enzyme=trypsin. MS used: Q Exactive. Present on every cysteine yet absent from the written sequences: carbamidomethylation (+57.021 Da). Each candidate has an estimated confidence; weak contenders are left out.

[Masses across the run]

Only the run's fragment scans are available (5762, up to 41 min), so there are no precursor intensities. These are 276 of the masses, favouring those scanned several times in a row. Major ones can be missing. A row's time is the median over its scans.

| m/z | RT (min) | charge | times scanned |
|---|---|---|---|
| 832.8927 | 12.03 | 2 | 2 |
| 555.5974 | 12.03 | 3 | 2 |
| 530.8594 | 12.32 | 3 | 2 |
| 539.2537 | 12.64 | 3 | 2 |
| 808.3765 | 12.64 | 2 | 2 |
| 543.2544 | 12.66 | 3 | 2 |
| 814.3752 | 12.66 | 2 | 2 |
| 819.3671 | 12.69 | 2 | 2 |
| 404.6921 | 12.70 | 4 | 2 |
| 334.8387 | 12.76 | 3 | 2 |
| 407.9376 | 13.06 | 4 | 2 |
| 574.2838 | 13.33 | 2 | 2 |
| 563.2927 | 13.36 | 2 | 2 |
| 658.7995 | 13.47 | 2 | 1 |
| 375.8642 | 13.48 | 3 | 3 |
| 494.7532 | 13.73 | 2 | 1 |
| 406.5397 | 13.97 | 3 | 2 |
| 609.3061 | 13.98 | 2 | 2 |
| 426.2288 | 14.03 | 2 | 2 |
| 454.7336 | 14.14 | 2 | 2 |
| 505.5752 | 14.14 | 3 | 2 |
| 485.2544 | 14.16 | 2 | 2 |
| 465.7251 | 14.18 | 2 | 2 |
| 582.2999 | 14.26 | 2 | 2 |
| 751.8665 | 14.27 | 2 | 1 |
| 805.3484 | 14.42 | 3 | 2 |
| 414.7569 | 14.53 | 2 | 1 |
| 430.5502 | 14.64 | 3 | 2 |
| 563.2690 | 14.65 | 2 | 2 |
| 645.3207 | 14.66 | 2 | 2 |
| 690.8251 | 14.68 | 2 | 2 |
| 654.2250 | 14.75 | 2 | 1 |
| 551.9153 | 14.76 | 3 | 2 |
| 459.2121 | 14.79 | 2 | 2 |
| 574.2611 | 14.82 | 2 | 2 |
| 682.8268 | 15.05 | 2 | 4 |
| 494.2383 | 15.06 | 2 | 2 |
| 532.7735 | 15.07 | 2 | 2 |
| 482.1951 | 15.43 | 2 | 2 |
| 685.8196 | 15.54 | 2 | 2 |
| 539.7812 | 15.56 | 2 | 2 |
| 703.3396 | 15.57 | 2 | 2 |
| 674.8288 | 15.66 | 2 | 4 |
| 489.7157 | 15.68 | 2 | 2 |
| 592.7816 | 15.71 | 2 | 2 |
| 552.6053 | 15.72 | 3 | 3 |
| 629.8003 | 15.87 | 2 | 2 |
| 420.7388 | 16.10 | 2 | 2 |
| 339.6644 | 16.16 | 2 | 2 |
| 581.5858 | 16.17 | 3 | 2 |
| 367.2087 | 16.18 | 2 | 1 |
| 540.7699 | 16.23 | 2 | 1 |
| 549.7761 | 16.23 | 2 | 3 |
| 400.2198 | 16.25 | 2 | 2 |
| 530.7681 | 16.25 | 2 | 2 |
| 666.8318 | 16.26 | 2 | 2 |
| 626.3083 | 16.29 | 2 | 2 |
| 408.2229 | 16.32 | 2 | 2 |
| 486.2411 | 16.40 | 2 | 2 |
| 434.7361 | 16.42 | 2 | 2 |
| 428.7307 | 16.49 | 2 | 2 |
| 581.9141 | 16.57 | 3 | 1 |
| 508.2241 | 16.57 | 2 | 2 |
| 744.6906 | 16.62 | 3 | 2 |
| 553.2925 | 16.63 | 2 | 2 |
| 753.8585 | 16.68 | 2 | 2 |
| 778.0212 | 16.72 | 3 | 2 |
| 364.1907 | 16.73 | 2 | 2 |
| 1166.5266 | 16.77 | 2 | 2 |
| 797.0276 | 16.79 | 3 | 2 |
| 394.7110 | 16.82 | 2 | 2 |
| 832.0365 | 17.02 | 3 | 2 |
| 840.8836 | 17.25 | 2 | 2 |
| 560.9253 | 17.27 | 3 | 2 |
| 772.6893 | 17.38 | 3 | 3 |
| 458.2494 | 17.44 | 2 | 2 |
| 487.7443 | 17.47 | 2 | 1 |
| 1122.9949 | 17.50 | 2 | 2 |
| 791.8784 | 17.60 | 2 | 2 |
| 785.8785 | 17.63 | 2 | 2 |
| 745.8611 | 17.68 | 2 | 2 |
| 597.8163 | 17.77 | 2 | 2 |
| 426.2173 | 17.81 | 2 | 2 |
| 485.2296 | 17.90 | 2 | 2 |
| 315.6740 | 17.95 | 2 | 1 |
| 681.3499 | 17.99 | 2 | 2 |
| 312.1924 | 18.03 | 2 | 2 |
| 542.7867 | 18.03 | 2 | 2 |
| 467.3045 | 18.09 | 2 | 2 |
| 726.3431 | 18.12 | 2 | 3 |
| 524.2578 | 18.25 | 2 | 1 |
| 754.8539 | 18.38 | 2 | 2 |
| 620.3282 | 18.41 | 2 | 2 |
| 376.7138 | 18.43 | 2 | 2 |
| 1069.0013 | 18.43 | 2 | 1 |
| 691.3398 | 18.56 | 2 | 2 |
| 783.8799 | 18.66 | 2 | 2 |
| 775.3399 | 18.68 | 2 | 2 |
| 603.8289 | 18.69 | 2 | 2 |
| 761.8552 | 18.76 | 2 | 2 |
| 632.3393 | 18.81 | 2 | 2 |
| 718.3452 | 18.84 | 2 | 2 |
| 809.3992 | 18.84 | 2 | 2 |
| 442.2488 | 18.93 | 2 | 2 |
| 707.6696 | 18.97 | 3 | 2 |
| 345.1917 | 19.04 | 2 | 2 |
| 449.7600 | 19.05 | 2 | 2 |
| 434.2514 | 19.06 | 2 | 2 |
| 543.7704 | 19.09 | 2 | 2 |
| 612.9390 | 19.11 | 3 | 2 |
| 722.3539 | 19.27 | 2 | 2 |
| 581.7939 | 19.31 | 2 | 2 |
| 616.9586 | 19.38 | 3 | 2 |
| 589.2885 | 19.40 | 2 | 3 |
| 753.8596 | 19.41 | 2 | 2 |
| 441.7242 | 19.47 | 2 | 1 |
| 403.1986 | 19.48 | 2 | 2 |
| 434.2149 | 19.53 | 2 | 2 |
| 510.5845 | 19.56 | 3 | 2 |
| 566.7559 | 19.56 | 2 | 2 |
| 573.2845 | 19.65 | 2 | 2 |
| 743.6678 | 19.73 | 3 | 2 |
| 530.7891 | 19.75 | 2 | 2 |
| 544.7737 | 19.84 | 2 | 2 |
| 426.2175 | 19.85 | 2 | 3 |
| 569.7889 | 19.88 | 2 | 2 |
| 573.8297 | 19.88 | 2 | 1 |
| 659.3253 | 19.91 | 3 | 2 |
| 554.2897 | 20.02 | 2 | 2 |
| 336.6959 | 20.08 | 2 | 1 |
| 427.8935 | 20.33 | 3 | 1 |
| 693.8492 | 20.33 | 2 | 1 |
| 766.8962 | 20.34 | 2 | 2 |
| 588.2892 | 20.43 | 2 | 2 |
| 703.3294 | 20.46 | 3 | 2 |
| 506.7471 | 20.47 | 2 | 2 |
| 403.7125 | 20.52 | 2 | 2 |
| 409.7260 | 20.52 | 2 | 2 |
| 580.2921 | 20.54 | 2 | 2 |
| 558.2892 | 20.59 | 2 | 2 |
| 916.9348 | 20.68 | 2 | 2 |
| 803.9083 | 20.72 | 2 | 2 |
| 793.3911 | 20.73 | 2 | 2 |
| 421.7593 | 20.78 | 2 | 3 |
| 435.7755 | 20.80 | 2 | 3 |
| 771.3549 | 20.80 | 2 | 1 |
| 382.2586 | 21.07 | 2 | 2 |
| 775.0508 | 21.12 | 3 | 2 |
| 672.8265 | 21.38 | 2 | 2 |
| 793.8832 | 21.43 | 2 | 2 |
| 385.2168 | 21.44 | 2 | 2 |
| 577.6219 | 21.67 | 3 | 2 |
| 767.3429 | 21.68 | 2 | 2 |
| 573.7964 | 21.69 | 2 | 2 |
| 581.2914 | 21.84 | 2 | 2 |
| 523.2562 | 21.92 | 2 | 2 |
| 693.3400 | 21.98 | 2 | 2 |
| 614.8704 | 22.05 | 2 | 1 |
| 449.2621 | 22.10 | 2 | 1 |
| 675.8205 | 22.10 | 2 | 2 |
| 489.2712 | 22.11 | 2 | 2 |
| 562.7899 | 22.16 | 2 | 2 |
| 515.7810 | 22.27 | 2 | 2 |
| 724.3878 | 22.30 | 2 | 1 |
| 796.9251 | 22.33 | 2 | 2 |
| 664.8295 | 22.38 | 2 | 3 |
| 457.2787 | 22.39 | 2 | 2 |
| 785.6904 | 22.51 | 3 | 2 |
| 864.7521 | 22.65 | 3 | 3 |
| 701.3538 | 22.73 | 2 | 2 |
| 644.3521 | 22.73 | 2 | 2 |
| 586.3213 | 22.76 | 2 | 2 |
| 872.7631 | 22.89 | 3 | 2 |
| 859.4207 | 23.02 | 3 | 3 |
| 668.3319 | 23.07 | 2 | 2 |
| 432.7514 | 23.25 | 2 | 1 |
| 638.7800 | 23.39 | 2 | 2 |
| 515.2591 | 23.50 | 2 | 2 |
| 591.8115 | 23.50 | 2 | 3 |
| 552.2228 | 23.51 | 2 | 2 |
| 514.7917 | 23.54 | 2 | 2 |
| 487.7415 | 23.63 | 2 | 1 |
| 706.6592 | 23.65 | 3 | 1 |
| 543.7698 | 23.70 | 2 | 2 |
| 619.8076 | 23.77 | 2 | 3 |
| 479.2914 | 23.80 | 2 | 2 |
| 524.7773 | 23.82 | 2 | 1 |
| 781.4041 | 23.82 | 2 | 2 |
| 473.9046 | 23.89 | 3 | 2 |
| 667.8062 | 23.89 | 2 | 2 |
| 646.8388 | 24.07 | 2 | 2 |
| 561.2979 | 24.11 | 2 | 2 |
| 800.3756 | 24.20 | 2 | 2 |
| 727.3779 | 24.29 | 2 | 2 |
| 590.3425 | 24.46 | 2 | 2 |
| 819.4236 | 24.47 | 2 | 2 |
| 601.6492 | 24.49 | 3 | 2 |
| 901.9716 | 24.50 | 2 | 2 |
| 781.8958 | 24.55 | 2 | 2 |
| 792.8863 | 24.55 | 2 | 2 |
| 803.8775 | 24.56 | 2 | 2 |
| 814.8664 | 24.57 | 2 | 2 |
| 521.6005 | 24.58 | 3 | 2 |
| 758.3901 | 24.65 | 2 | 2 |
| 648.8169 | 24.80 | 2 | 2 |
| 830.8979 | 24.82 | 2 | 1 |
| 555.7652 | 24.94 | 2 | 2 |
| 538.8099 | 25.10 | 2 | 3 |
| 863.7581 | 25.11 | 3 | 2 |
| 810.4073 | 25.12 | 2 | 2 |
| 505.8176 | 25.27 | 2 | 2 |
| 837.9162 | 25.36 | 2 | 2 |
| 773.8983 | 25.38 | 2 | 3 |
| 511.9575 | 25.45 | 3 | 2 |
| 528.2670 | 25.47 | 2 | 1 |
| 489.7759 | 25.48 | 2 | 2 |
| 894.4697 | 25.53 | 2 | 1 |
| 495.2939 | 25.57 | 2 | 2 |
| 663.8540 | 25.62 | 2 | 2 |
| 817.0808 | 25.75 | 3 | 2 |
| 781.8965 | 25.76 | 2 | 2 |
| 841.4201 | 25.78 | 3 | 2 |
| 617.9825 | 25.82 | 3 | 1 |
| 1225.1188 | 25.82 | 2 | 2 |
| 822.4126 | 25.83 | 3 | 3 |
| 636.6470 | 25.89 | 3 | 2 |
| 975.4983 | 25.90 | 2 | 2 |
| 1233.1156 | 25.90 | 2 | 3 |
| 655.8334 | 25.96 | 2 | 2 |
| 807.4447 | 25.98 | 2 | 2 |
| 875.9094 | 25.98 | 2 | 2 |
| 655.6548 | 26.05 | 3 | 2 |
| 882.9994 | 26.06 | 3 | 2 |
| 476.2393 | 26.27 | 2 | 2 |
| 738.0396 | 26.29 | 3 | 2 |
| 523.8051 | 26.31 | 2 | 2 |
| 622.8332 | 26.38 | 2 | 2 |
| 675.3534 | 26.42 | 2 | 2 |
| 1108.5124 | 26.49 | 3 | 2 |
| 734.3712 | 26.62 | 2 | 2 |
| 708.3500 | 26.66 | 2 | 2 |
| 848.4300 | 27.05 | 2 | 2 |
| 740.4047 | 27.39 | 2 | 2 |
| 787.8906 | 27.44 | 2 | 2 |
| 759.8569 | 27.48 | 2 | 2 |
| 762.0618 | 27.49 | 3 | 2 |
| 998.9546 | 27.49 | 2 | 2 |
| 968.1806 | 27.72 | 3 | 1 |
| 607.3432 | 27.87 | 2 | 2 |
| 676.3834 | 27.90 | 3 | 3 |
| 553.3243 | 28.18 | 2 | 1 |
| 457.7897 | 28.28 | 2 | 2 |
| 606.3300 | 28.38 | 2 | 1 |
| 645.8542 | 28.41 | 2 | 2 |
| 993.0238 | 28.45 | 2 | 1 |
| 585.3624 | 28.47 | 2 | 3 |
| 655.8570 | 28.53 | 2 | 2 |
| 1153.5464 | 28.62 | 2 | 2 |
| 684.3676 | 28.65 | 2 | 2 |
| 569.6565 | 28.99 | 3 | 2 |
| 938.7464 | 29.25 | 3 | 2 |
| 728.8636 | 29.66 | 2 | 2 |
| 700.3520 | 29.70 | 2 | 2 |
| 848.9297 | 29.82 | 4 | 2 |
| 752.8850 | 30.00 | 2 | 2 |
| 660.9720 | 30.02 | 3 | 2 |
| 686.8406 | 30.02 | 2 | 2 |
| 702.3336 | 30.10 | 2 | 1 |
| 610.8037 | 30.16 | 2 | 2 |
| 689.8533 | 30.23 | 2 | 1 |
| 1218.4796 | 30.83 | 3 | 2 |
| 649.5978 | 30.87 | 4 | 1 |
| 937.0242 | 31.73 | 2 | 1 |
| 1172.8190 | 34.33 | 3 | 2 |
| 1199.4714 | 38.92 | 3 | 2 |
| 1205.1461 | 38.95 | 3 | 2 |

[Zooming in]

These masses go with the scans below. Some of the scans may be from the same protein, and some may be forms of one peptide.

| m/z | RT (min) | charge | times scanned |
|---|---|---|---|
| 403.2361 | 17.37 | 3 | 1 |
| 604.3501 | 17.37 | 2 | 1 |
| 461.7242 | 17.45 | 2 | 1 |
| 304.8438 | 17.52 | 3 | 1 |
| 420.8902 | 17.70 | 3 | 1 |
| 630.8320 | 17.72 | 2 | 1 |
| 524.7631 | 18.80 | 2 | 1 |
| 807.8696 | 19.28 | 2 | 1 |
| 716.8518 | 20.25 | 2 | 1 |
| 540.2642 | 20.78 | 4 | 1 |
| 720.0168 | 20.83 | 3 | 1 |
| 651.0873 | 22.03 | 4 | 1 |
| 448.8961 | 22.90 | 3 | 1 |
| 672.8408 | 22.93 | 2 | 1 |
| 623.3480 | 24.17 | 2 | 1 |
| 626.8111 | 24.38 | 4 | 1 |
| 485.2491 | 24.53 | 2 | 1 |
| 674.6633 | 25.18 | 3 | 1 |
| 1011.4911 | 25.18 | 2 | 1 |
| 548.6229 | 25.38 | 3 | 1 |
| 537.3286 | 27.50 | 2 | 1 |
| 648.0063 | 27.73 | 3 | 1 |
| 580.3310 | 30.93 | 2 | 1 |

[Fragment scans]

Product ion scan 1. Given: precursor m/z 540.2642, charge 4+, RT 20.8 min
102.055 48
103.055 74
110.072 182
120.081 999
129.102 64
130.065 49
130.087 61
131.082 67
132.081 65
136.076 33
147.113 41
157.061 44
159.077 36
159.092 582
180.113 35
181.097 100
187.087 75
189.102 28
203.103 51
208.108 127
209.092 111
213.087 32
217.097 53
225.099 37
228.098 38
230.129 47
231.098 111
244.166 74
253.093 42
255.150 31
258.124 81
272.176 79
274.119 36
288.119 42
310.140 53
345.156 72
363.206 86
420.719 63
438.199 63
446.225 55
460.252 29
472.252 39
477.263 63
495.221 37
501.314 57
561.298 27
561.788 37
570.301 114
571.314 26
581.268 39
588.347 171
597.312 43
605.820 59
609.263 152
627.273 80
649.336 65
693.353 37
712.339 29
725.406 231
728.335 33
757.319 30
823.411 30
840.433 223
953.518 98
Candidate peptides:
1) QPTEGNFSSAWIDHSTRPK - confident
Fragment assignments:
  102.06 imm. E
  110.07 imm. H
  120.08 imm. F
  129.10 y1-H2O
  130.09 y1-NH3
  131.08 int. SA-CO
  147.11 y1
  159.08 int. SA
  159.09 imm. W
  203.10 int. TE-CO
  208.11 b2-H2O
  209.09 b2-NH3
  213.09 int. TE-H2O
  225.10 int. HS
  230.13 int. AW-CO
  231.10 int. TE
  244.17 y2
  253.09 int. DH
  258.12 int. AW
  288.12 int. TEG
  310.14 b3-NH3
  345.16 int. SAW
  363.21 y6^2
  420.72 y7^2
  438.20 b4-H2O
  477.26 y8^2
  495.22 b5-H2O
  501.31 y4
  561.30 y9-H2O^2
  561.79 y9-NH3^2
  570.30 y9^2
  588.35 y5
  597.31 y10-NH3^2
  605.82 y10^2
  609.26 b6-H2O
  627.27 b6
  649.34 y11^2
  725.41 y6
  757.32 b7-NH3
  823.41 y14^2
  840.43 y7
  953.52 y8

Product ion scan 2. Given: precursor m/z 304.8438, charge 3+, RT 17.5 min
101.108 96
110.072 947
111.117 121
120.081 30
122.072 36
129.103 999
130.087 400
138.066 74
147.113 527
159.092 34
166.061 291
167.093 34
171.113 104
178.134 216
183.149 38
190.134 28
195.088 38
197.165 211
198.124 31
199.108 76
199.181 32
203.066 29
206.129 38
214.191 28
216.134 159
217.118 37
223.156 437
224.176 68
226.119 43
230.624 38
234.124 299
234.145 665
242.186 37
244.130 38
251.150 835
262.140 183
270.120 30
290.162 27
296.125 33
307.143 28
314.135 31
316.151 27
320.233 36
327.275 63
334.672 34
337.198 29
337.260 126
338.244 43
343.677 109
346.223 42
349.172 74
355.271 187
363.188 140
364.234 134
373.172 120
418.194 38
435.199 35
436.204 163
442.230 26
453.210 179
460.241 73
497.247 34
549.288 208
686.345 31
Candidate peptides:
1) ILHLSDSK - confident
Fragment assignments:
  101.11 imm. K
  110.07 imm. H
  129.10 y1-H2O
  130.09 y1-NH3
  147.11 y1
  199.18 a2
  216.13 y2-H2O
  217.12 y2-NH3
  234.15 y2
  316.15 int. LSD
  334.67 y6-H2O^2
  343.68 y6^2
  346.22 b3-H2O
  349.17 y3
  364.23 b3
  418.19 y4-H2O
  436.20 y4
  453.21 int. HLSD
  549.29 y5
  686.35 y6

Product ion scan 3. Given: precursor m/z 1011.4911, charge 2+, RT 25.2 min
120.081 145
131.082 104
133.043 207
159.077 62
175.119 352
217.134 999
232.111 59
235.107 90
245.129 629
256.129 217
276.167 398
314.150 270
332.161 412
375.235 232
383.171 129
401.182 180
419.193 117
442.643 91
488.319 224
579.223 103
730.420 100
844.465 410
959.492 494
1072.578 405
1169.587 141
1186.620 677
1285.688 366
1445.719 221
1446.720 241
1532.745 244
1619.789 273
Candidate peptides:
1) SAPFSSCVNLDNNQLVTR - confident
Fragment assignments:
  120.08 imm. F
  131.08 a2
  133.04 imm. C(cam)
  159.08 b2
  175.12 y1
  217.13 int. PF-CO
  235.11 int. FS
  245.13 int. PF
  256.13 b3
  276.17 y2
  314.15 int. PFS-H2O
  332.16 int. PFS
  375.24 y3
  419.19 int. PFSS
  488.32 y4
  579.22 int. PFSSC
  730.42 y6
  844.47 y7
  959.49 y8
  1072.58 y9
  1169.59 y10-NH3
  1186.62 y10
  1285.69 y11
  1445.72 y12
  1446.72 y12 iso1
  1532.75 y13
  1619.79 y14

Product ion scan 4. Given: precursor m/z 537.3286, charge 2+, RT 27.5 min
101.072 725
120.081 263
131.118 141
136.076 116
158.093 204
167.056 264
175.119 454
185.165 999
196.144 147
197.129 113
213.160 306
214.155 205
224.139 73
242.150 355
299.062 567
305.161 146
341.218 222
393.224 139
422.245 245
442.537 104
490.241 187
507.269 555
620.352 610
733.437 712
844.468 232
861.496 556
Candidate peptides:
1) VLQLINAFR - confident
Fragment assignments:
  101.07 imm. Q
  120.08 imm. F
  158.09 y1-NH3
  175.12 y1
  185.17 a2
  213.16 b2
  214.16 int. LQ-CO
  242.15 int. LQ
  305.16 y2-NH3
  341.22 b3
  393.22 y3
  490.24 y4-NH3
  507.27 y4
  620.35 y5
  733.44 y6
  844.47 y7-NH3
  861.50 y7

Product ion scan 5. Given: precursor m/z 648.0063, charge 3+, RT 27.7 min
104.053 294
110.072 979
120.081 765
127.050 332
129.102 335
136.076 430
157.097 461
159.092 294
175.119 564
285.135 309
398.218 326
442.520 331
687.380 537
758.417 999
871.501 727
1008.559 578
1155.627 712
Candidate peptides:
1) VGNSGMGAIFHLAGVNIER - probable
Fragment assignments:
  104.05 imm. M
  110.07 imm. H
  120.08 imm. F
  129.10 a2
  157.10 b2
  175.12 y1
  285.14 int. FH
  398.22 int. IFH
  687.38 y6
  758.42 y7
  871.50 y8
  1008.56 y9
  1155.63 y10

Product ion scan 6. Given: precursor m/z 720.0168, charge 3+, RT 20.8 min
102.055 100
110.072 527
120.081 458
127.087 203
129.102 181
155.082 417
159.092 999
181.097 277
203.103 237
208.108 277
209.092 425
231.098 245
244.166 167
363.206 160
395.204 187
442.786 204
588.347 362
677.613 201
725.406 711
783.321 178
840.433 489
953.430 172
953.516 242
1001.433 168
The same neutral mass as scan 1, at another charge and at about the same time. The peaks in common include that scan's y2, y5, y6, y6^2, y7 and y8.
Candidate peptides:
1) QPTEGNFSSAWIDHSTRPK - probable
Fragment assignments:
  102.06 imm. E
  110.07 imm. H
  120.08 imm. F
  129.10 y1-H2O
  159.09 imm. W
  203.10 int. TE-CO
  208.11 b2-H2O
  209.09 b2-NH3
  231.10 int. TE
  244.17 y2
  363.21 y6^2
  588.35 y5
  725.41 y6
  840.43 y7
  953.52 y8
  1001.43 b10-H2O

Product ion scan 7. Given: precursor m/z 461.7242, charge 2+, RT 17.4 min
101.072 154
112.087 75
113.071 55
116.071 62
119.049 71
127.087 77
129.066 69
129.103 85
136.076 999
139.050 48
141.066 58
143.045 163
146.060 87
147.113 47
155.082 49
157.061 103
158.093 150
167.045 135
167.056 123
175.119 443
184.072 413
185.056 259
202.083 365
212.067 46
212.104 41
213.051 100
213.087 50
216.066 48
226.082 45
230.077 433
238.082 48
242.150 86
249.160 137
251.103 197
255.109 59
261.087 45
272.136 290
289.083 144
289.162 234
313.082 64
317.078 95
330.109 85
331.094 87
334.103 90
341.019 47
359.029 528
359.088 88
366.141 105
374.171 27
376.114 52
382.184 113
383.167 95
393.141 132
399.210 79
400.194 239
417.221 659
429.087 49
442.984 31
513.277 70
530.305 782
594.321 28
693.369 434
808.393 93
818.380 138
Candidate peptides:
1) NDYLQNR - confident
Fragment assignments:
  101.07 imm. Q
  112.09 imm. R-NH3
  136.08 imm. Y
  158.09 y1-NH3
  175.12 y1
  202.08 a2
  212.07 b2-H2O
  213.05 b2-NH3
  230.08 b2
  242.15 int. LQ
  272.14 y2-NH3
  289.16 y2
  376.11 b3-NH3
  393.14 b3
  399.21 y3-H2O
  400.19 y3-NH3
  417.22 y3
  513.28 y4-NH3
  530.31 y4
  693.37 y5
  808.39 y6

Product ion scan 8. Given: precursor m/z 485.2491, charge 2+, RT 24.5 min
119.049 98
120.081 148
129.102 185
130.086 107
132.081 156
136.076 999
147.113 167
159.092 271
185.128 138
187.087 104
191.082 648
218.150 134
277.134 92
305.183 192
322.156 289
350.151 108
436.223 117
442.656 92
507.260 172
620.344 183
Candidate peptides:
1) YWLAMSAK - confident
Fragment assignments:
  129.10 y1-H2O
  130.09 y1-NH3
  136.08 imm. Y
  147.11 y1
  159.09 imm. W
  185.13 int. LA
  218.15 y2
  305.18 y3
  322.16 a2
  350.15 b2
  436.22 y4
  507.26 y5
  620.34 y6

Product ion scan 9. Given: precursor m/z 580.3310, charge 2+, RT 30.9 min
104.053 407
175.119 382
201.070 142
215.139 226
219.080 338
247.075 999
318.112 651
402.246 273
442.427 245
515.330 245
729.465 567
Candidate peptides:
1) MDALTLLLNR - confident
Fragment assignments:
  104.05 imm. M
  175.12 y1
  215.14 int. LT
  219.08 a2
  247.08 b2
  318.11 b3
  402.25 y3
  515.33 y4
  729.47 y6

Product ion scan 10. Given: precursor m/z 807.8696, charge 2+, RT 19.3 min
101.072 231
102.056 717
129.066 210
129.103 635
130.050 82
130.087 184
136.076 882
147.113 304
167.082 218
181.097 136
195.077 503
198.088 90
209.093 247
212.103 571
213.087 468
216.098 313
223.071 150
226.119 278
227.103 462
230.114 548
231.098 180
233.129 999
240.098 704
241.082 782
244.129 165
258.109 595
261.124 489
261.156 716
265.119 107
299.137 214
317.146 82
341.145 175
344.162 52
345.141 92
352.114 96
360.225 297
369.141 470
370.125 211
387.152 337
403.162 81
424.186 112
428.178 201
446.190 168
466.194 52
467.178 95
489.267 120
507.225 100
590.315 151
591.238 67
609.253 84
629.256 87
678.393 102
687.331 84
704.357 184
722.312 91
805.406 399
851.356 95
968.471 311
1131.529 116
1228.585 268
Candidate peptides:
1) QEEPYYTNTEVNK - confident
Fragment assignments:
  101.07 a1
  102.06 imm. E
  129.10 y1-H2O
  130.09 y1-NH3
  136.08 imm. Y
  147.11 y1
  198.09 int. TN-H2O
  209.09 int. EP-H2O
  213.09 int. TE-H2O
  216.10 int. TN
  227.10 int. EP
  230.11 a2
  231.10 int. TE
  233.13 int. PY-CO
  240.10 b2-H2O
  241.08 b2-NH3
  244.13 y2-NH3
  258.11 b2
  261.12 int. PY
  261.16 y2
  265.12 int. YT
  299.14 int. TNT-H2O
  317.15 int. TNT
  345.14 int. NTE
  360.23 y3
  369.14 b3-H2O
  370.13 b3-NH3
  387.15 b3
  424.19 int. PYY
  446.19 int. TNTE
  466.19 b4-H2O
  467.18 b4-NH3
  489.27 y4
  590.32 y5
  629.26 b5-H2O
  687.33 y6-NH3
  704.36 y6
  805.41 y7
  968.47 y8
  1131.53 y9
  1228.59 y10

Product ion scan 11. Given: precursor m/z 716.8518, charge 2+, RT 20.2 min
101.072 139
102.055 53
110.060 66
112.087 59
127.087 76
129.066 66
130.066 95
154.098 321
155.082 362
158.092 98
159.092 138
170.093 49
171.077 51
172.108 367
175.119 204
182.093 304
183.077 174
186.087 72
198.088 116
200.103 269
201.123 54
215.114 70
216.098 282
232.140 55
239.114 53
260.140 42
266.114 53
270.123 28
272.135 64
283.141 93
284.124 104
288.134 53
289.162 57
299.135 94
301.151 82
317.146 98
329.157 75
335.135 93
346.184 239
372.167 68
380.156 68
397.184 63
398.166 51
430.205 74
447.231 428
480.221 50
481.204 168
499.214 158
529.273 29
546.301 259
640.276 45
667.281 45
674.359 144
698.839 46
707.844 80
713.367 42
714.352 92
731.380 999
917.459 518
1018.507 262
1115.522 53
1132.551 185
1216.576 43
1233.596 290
Candidate peptides:
1) QATNTWGQVTGGGR - confident
Fragment assignments:
  101.07 a1
  112.09 imm. R-NH3
  158.09 y1-NH3
  159.09 imm. W
  172.11 a2
  175.12 y1
  182.09 b2-H2O
  183.08 b2-NH3
  186.09 int. GQ
  198.09 int. TN-H2O
  200.10 b2
  201.12 int. VT
  215.11 y2-NH3
  216.10 int. TN
  232.14 y2
  260.14 int. TW-CO
  270.12 int. TW-H2O
  272.14 y3-NH3
  283.14 b3-H2O
  284.12 b3-NH3
  288.13 int. TW
  289.16 y3
  299.14 int. TNT-H2O
  301.15 b3
  317.15 int. TNT
  329.16 y4-NH3
  346.18 y4
  372.17 int. WGQ
  397.18 b4-H2O
  398.17 b4-NH3
  430.21 y5-NH3
  447.23 y5
  499.21 b5-NH3
  529.27 y6-NH3
  546.30 y6
  674.36 y7
  707.84 parent-H2O^2
  713.37 y8-H2O
  714.35 y8-NH3
  731.38 y8
  917.46 y9
  1018.51 y10
  1115.52 y11-NH3
  1132.55 y11
  1216.58 y12-NH3
  1233.60 y12

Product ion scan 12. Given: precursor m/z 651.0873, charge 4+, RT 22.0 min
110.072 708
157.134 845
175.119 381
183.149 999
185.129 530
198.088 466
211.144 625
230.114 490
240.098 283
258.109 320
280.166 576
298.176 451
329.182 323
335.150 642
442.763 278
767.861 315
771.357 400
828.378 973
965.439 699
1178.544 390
Candidate peptides:
1) IASGLPLSVTQEQVNVHGHAVECR - probable
Fragment assignments:
  110.07 imm. H
  157.13 a2
  175.12 y1
  183.15 int. LP-CO
  185.13 b2
  211.14 int. LP
  230.11 int. TQ
  240.10 int. QE-H2O
  258.11 int. QE
  280.17 int. PLS-H2O
  298.18 int. PLS
  329.18 b4
  335.15 y2
  767.86 y13^2
  771.36 y6
  828.38 y7
  965.44 y8
  1178.54 y10

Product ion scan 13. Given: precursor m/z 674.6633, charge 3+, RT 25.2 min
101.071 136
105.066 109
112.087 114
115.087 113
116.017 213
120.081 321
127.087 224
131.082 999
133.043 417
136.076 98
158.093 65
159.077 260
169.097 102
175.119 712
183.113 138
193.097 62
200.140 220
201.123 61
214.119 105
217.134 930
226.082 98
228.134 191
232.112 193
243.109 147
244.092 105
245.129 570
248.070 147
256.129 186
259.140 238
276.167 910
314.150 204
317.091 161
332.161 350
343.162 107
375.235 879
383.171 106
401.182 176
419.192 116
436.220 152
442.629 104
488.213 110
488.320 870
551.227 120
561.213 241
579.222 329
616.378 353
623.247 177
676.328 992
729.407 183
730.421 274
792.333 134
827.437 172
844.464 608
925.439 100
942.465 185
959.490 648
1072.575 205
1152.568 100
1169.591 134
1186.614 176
The same neutral mass as scan 3, in a different charge state and at about the same time. Recurring here: scan 3's y2, y3, y4, y6, y7, y8, y9 and y10.
Candidate peptides:
1) SAPFSSCVNLDNNQLVTR - confident
Fragment assignments:
  101.07 imm. Q
  112.09 imm. R-NH3
  120.08 imm. F
  131.08 a2
  133.04 imm. C(cam)
  158.09 y1-NH3
  159.08 b2
  169.10 int. AP
  175.12 y1
  183.11 int. VT-H2O
  201.12 int. VT
  214.12 int. VN
  217.13 int. PF-CO
  228.13 a3
  243.11 int. NQ
  245.13 int. PF
  248.07 int. SC
  256.13 b3
  259.14 y2-NH3
  276.17 y2
  314.15 int. PFS-H2O
  332.16 int. PFS
  343.16 int. NLD
  375.24 y3
  419.19 int. PFSS
  488.32 y4
  579.22 int. PFSSC
  616.38 y5
  730.42 y6
  827.44 y7-NH3
  844.46 y7
  942.47 y8-NH3
  959.49 y8
  1072.58 y9
  1169.59 y10-NH3
  1186.61 y10

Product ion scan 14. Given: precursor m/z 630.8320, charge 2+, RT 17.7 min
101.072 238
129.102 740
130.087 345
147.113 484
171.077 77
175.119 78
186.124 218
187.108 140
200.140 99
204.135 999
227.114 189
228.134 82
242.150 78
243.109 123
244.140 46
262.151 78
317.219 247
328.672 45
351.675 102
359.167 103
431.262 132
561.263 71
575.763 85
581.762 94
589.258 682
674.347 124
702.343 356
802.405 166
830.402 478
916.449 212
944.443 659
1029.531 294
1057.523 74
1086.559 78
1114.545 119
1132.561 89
Candidate peptides:
1) SRDTELQNLGK - confident
Fragment assignments:
  101.07 imm. Q
  129.10 y1-H2O
  130.09 y1-NH3
  147.11 y1
  186.12 y2-H2O
  187.11 y2-NH3
  200.14 int. NL-CO
  204.14 y2
  227.11 b2-NH3
  228.13 int. NL
  242.15 int. LQ
  243.11 int. QN
  244.14 b2
  317.22 y3
  351.68 b6^2
  359.17 b3
  431.26 y4
  561.26 a5
  589.26 b5
  674.35 a6
  702.34 b6
  802.41 a7
  830.40 b7
  916.45 a8
  944.44 b8
  1029.53 a9
  1057.52 b9
  1086.56 a10
  1114.55 b10

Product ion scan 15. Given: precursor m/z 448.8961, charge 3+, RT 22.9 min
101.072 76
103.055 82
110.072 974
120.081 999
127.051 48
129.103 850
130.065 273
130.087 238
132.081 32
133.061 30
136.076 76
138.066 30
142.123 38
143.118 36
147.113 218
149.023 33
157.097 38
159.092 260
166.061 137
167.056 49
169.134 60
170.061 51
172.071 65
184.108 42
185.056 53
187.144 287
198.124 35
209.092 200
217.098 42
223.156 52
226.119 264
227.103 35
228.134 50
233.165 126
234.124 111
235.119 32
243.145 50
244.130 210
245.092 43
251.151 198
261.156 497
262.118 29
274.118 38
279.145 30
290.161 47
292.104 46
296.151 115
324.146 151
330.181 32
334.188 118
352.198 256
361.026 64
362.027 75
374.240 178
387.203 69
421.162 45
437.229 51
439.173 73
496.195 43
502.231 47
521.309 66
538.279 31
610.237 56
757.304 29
Candidate peptides:
1) TIHWDGNFINK - confident
Fragment assignments:
  110.07 imm. H
  120.08 imm. F
  129.10 y1-H2O
  130.09 y1-NH3
  147.11 y1
  159.09 imm. W
  172.07 int. GN
  187.14 a2
  223.16 int. IH-CO
  228.13 int. IN
  234.12 int. NF-CO
  243.15 y2-H2O
  244.13 y2-NH3
  251.15 int. IH
  261.16 y2
  262.12 int. NF
  296.15 int. HW-CO
  324.15 int. HW
  334.19 b3-H2O
  352.20 b3
  374.24 y3
  437.23 int. IHW
  439.17 int. HWD
  496.20 int. HWDG
  521.31 y4
  538.28 b4

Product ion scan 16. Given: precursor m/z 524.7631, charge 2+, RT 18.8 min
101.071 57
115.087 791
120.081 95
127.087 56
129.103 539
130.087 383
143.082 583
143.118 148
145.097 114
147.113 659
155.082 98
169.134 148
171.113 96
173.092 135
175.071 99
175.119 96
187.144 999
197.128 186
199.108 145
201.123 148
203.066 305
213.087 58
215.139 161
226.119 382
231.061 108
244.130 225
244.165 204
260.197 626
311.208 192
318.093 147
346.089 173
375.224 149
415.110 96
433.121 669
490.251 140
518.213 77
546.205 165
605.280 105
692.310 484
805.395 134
Candidate peptides:
1) AATLSDDDIK - confident
Fragment assignments:
  115.09 a2
  129.10 y1-H2O
  130.09 y1-NH3
  143.08 b2
  145.10 int. AT-CO
  147.11 y1
  155.08 int. AT-H2O
  173.09 int. AT
  175.07 int. SD-CO
  187.14 int. TL-CO
  197.13 int. TL-H2O
  201.12 int. LS
  203.07 int. SD
  215.14 int. TL
  226.12 b3-H2O
  231.06 int. DD
  244.13 b3
  260.20 y2
  318.09 int. SDD
  346.09 int. DDD
  375.22 y3
  433.12 int. SDDD
  490.25 y4
  605.28 y5
  692.31 y6
  805.40 y7

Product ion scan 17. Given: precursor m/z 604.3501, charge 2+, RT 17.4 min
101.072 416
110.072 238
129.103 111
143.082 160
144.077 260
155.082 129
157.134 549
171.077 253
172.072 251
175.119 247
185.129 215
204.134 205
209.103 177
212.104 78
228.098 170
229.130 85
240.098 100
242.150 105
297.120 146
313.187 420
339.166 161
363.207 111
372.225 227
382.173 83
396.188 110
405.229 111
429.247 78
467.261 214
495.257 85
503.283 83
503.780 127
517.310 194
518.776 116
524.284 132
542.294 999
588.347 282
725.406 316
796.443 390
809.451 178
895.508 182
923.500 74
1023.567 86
Candidate peptides:
1) AIQVAHATVAAR - confident
Fragment assignments:
  101.07 imm. Q
  110.07 imm. H
  143.08 int. AA
  157.13 a2
  175.12 y1
  185.13 b2
  209.10 int. AH
  229.13 y2-NH3
  242.15 int. IQ
  313.19 b3
  363.21 y7^2
  503.28 y10-H2O^2
  503.78 y10-NH3^2
  517.31 y5
  588.35 y6
  725.41 y7
  796.44 y8
  895.51 y9
  1023.57 y10

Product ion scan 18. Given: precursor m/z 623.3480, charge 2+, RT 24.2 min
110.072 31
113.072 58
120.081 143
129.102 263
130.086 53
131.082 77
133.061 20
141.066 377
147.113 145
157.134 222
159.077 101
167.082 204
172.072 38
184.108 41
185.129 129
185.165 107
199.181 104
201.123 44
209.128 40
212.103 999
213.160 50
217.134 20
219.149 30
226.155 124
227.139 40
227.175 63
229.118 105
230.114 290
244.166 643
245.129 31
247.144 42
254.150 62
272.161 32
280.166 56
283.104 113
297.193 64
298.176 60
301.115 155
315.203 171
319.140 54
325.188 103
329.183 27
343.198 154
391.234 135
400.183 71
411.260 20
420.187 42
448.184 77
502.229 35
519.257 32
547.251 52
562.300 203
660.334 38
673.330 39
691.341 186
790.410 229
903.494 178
Candidate peptides:
1) GTAILVEGNFPK - confident
Fragment assignments:
  120.08 imm. F
  129.10 y1-H2O
  130.09 y1-NH3
  131.08 a2
  141.07 b2-H2O
  147.11 y1
  157.13 int. AI-CO
  159.08 b2
  172.07 int. GN
  185.13 int. AI
  185.17 int. LV-CO
  199.18 int. IL-CO
  201.12 int. VE-CO
  212.10 b3-H2O
  213.16 int. LV
  217.13 int. FP-CO
  226.16 y2-H2O
  227.14 y2-NH3
  227.18 int. IL
  229.12 int. VE
  230.11 b3
  244.17 y2
  245.13 int. FP
  283.10 int. EGN-H2O
  301.12 int. EGN
  315.20 a4
  319.14 int. GNF
  325.19 b4-H2O
  343.20 b4
  391.23 y3
  400.18 int. VEGN
  448.18 int. EGNF
  562.30 y5
  673.33 y6-H2O
  691.34 y6
  790.41 y7
  903.49 y8

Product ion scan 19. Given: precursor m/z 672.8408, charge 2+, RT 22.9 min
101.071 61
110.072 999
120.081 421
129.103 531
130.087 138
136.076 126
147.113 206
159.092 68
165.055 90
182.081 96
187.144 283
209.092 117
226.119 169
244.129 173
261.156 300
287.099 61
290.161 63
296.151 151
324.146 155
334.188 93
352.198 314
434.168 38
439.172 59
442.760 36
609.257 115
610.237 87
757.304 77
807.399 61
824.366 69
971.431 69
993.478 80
Same neutral mass as scan 15, at another charge and at about the same time. The peaks in common include scan 15's b3, y1 and y2.
Candidate peptides:
1) TIHWDGNFINK - confident
Fragment assignments:
  110.07 imm. H
  120.08 imm. F
  129.10 y1-H2O
  130.09 y1-NH3
  147.11 y1
  159.09 imm. W
  187.14 a2
  244.13 y2-NH3
  261.16 y2
  287.10 int. DGN
  296.15 int. HW-CO
  324.15 int. HW
  334.19 b3-H2O
  352.20 b3
  434.17 int. DGNF
  439.17 int. HWD
  807.40 y7
  824.37 b7
  971.43 b8
  993.48 y8

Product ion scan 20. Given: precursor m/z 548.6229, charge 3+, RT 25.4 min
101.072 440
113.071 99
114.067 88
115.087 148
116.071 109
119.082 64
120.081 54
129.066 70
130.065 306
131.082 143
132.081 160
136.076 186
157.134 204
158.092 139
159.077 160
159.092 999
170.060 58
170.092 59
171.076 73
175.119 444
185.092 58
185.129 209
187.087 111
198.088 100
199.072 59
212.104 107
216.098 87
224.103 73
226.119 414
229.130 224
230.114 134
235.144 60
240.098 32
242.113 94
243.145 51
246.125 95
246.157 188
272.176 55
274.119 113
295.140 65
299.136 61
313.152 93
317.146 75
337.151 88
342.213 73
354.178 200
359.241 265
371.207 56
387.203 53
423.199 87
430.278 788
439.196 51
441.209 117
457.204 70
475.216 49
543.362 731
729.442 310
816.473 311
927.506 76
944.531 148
Candidate peptides:
1) ASTQSPQQSWLAIAR - confident
Fragment assignments:
  101.07 imm. Q
  131.08 a2
  157.13 int. LA-CO
  158.09 y1-NH3
  159.08 b2
  159.09 imm. W
  175.12 y1
  185.09 int. SP
  185.13 int. LA
  198.09 int. QS-H2O
  212.10 int. TQ-H2O
  216.10 int. QS
  226.12 int. PQ
  229.13 y2-NH3
  230.11 int. TQ
  242.11 b3-H2O
  246.13 int. SW-CO
  246.16 y2
  274.12 int. SW
  295.14 int. QSP-H2O
  299.14 int. STQ-H2O
  313.15 int. QSP
  317.15 int. STQ
  342.21 y3-NH3
  354.18 int. PQQ
  359.24 y3
  371.21 int. WLA
  387.20 int. SWL
  430.28 y4
  441.21 int. QSPQ
  457.20 b5-H2O
  475.22 b5
  543.36 y5
  729.44 y6
  816.47 y7
  927.51 y8-NH3
  944.53 y8

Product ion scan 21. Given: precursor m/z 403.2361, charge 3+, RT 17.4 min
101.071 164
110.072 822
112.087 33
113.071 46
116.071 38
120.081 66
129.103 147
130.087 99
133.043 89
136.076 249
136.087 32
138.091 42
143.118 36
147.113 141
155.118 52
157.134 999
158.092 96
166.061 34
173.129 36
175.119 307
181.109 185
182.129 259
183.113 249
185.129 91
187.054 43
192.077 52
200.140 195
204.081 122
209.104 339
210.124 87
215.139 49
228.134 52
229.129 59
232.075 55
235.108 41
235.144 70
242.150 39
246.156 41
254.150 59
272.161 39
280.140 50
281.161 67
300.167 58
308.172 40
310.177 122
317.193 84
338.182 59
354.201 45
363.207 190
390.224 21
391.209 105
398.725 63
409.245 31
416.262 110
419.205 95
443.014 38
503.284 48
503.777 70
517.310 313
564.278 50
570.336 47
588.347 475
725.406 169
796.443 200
Same neutral mass as scan 17, at another charge and at about the same time. The peaks in common include that scan's b2, y1, y5, y6, y7, y7^2 and y8.
Candidate peptides:
1) AIQVAHATVAAR - confident
Fragment assignments:
  101.07 imm. Q
  110.07 imm. H
  112.09 imm. R-NH3
  157.13 a2
  158.09 y1-NH3
  175.12 y1
  181.11 int. AH-CO
  185.13 b2
  200.14 int. QV-CO
  209.10 int. AH
  228.13 int. QV
  229.13 y2-NH3
  242.15 int. IQ
  246.16 y2
  254.15 int. ATV-H2O
  272.16 int. ATV
  280.14 int. AHA
  300.17 y3-NH3
  308.17 int. VAH
  317.19 y3
  354.20 y7-H2O^2
  363.21 y7^2
  398.73 y8^2
  416.26 y4
  503.28 y10-H2O^2
  503.78 y10-NH3^2
  517.31 y5
  570.34 y6-H2O
  588.35 y6
  725.41 y7
  796.44 y8

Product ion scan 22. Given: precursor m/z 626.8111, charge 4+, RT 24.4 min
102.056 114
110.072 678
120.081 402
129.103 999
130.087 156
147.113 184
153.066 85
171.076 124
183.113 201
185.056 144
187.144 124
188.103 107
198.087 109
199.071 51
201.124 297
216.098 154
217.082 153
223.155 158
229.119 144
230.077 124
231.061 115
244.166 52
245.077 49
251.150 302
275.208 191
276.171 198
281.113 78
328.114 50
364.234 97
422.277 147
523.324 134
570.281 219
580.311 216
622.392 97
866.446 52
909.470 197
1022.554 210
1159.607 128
Candidate peptides:
1) LDDNTNTDETILHIDGDVTFKK - probable
Fragment assignments:
  102.06 imm. E
  110.07 imm. H
  120.08 imm. F
  129.10 y1-H2O
  130.09 y1-NH3
  147.11 y1
  188.10 int. NT-CO
  198.09 int. NT-H2O
  199.07 int. TD-H2O
  201.12 a2
  216.10 int. NT
  217.08 int. TD
  223.16 int. LH-CO
  229.12 b2
  230.08 int. DN
  231.06 int. DD
  245.08 int. DE
  251.15 int. LH
  275.21 y2
  276.17 int. FK
  364.23 int. ILH
  422.28 y3
  523.32 y4
  580.31 y10^2
  622.39 y5
  909.47 y8
  1022.55 y9
  1159.61 y10

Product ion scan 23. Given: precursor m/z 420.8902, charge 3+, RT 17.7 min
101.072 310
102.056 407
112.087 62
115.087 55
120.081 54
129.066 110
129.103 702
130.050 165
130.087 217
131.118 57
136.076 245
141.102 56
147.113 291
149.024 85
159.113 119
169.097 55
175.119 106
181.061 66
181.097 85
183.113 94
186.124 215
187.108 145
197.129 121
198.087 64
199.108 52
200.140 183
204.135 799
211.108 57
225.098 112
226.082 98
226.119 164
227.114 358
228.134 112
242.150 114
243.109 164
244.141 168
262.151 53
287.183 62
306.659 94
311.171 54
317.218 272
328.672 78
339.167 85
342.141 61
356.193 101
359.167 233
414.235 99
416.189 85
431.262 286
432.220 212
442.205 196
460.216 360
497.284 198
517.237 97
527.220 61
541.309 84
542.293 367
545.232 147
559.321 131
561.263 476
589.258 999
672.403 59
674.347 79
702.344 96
Same neutral mass as scan 14, in a different charge state and at about the same time. Recurring here: that scan's b2, b3, b5, b6, y1, y2, y3 and y4.
Candidate peptides:
1) SRDTELQNLGK - confident
Fragment assignments:
  101.07 imm. Q
  102.06 imm. E
  112.09 imm. R-NH3
  129.10 y1-H2O
  130.09 y1-NH3
  147.11 y1
  159.11 y3^2
  186.12 y2-H2O
  187.11 y2-NH3
  200.14 int. NL-CO
  204.14 y2
  227.11 b2-NH3
  228.13 int. NL
  242.15 int. LQ
  243.11 int. QN
  244.14 b2
  317.22 y3
  342.14 b3-NH3
  356.19 int. LQN
  359.17 b3
  414.24 y4-NH3
  431.26 y4
  432.22 a4
  442.21 b4-H2O
  460.22 b4
  542.29 y5-NH3
  559.32 y5
  561.26 a5
  589.26 b5
  672.40 y6
  674.35 a6
  702.34 b6

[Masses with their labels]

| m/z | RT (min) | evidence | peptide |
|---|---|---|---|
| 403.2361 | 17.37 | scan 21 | AIQVAHATVAAR |
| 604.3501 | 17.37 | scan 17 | AIQVAHATVAAR |
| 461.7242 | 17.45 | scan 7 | NDYLQNR |
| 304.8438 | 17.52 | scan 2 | ILHLSDSK |
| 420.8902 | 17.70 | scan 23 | SRDTELQNLGK |
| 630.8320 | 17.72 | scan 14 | SRDTELQNLGK |
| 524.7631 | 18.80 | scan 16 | AATLSDDDIK |
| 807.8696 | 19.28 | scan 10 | QEEPYYTNTEVNK |
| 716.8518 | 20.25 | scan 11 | QATNTWGQVTGGGR |
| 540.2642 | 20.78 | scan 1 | QPTEGNFSSAWIDHSTRPK |
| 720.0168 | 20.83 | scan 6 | QPTEGNFSSAWIDHSTRPK |
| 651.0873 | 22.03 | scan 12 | IASGLPLSVTQEQVNVHGHAVECR |
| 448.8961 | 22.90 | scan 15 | TIHWDGNFINK |
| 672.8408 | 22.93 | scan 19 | TIHWDGNFINK |
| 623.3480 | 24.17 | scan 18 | GTAILVEGNFPK |
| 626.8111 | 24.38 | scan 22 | LDDNTNTDETILHIDGDVTFKK |
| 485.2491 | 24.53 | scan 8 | YWLAMSAK |
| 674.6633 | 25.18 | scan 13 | SAPFSSCVNLDNNQLVTR |
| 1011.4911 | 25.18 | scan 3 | SAPFSSCVNLDNNQLVTR |
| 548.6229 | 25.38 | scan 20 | ASTQSPQQSWLAIAR |
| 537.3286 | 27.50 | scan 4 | VLQLINAFR |
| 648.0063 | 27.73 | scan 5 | VGNSGMGAIFHLAGVNIER |
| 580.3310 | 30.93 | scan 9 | MDALTLLLNR |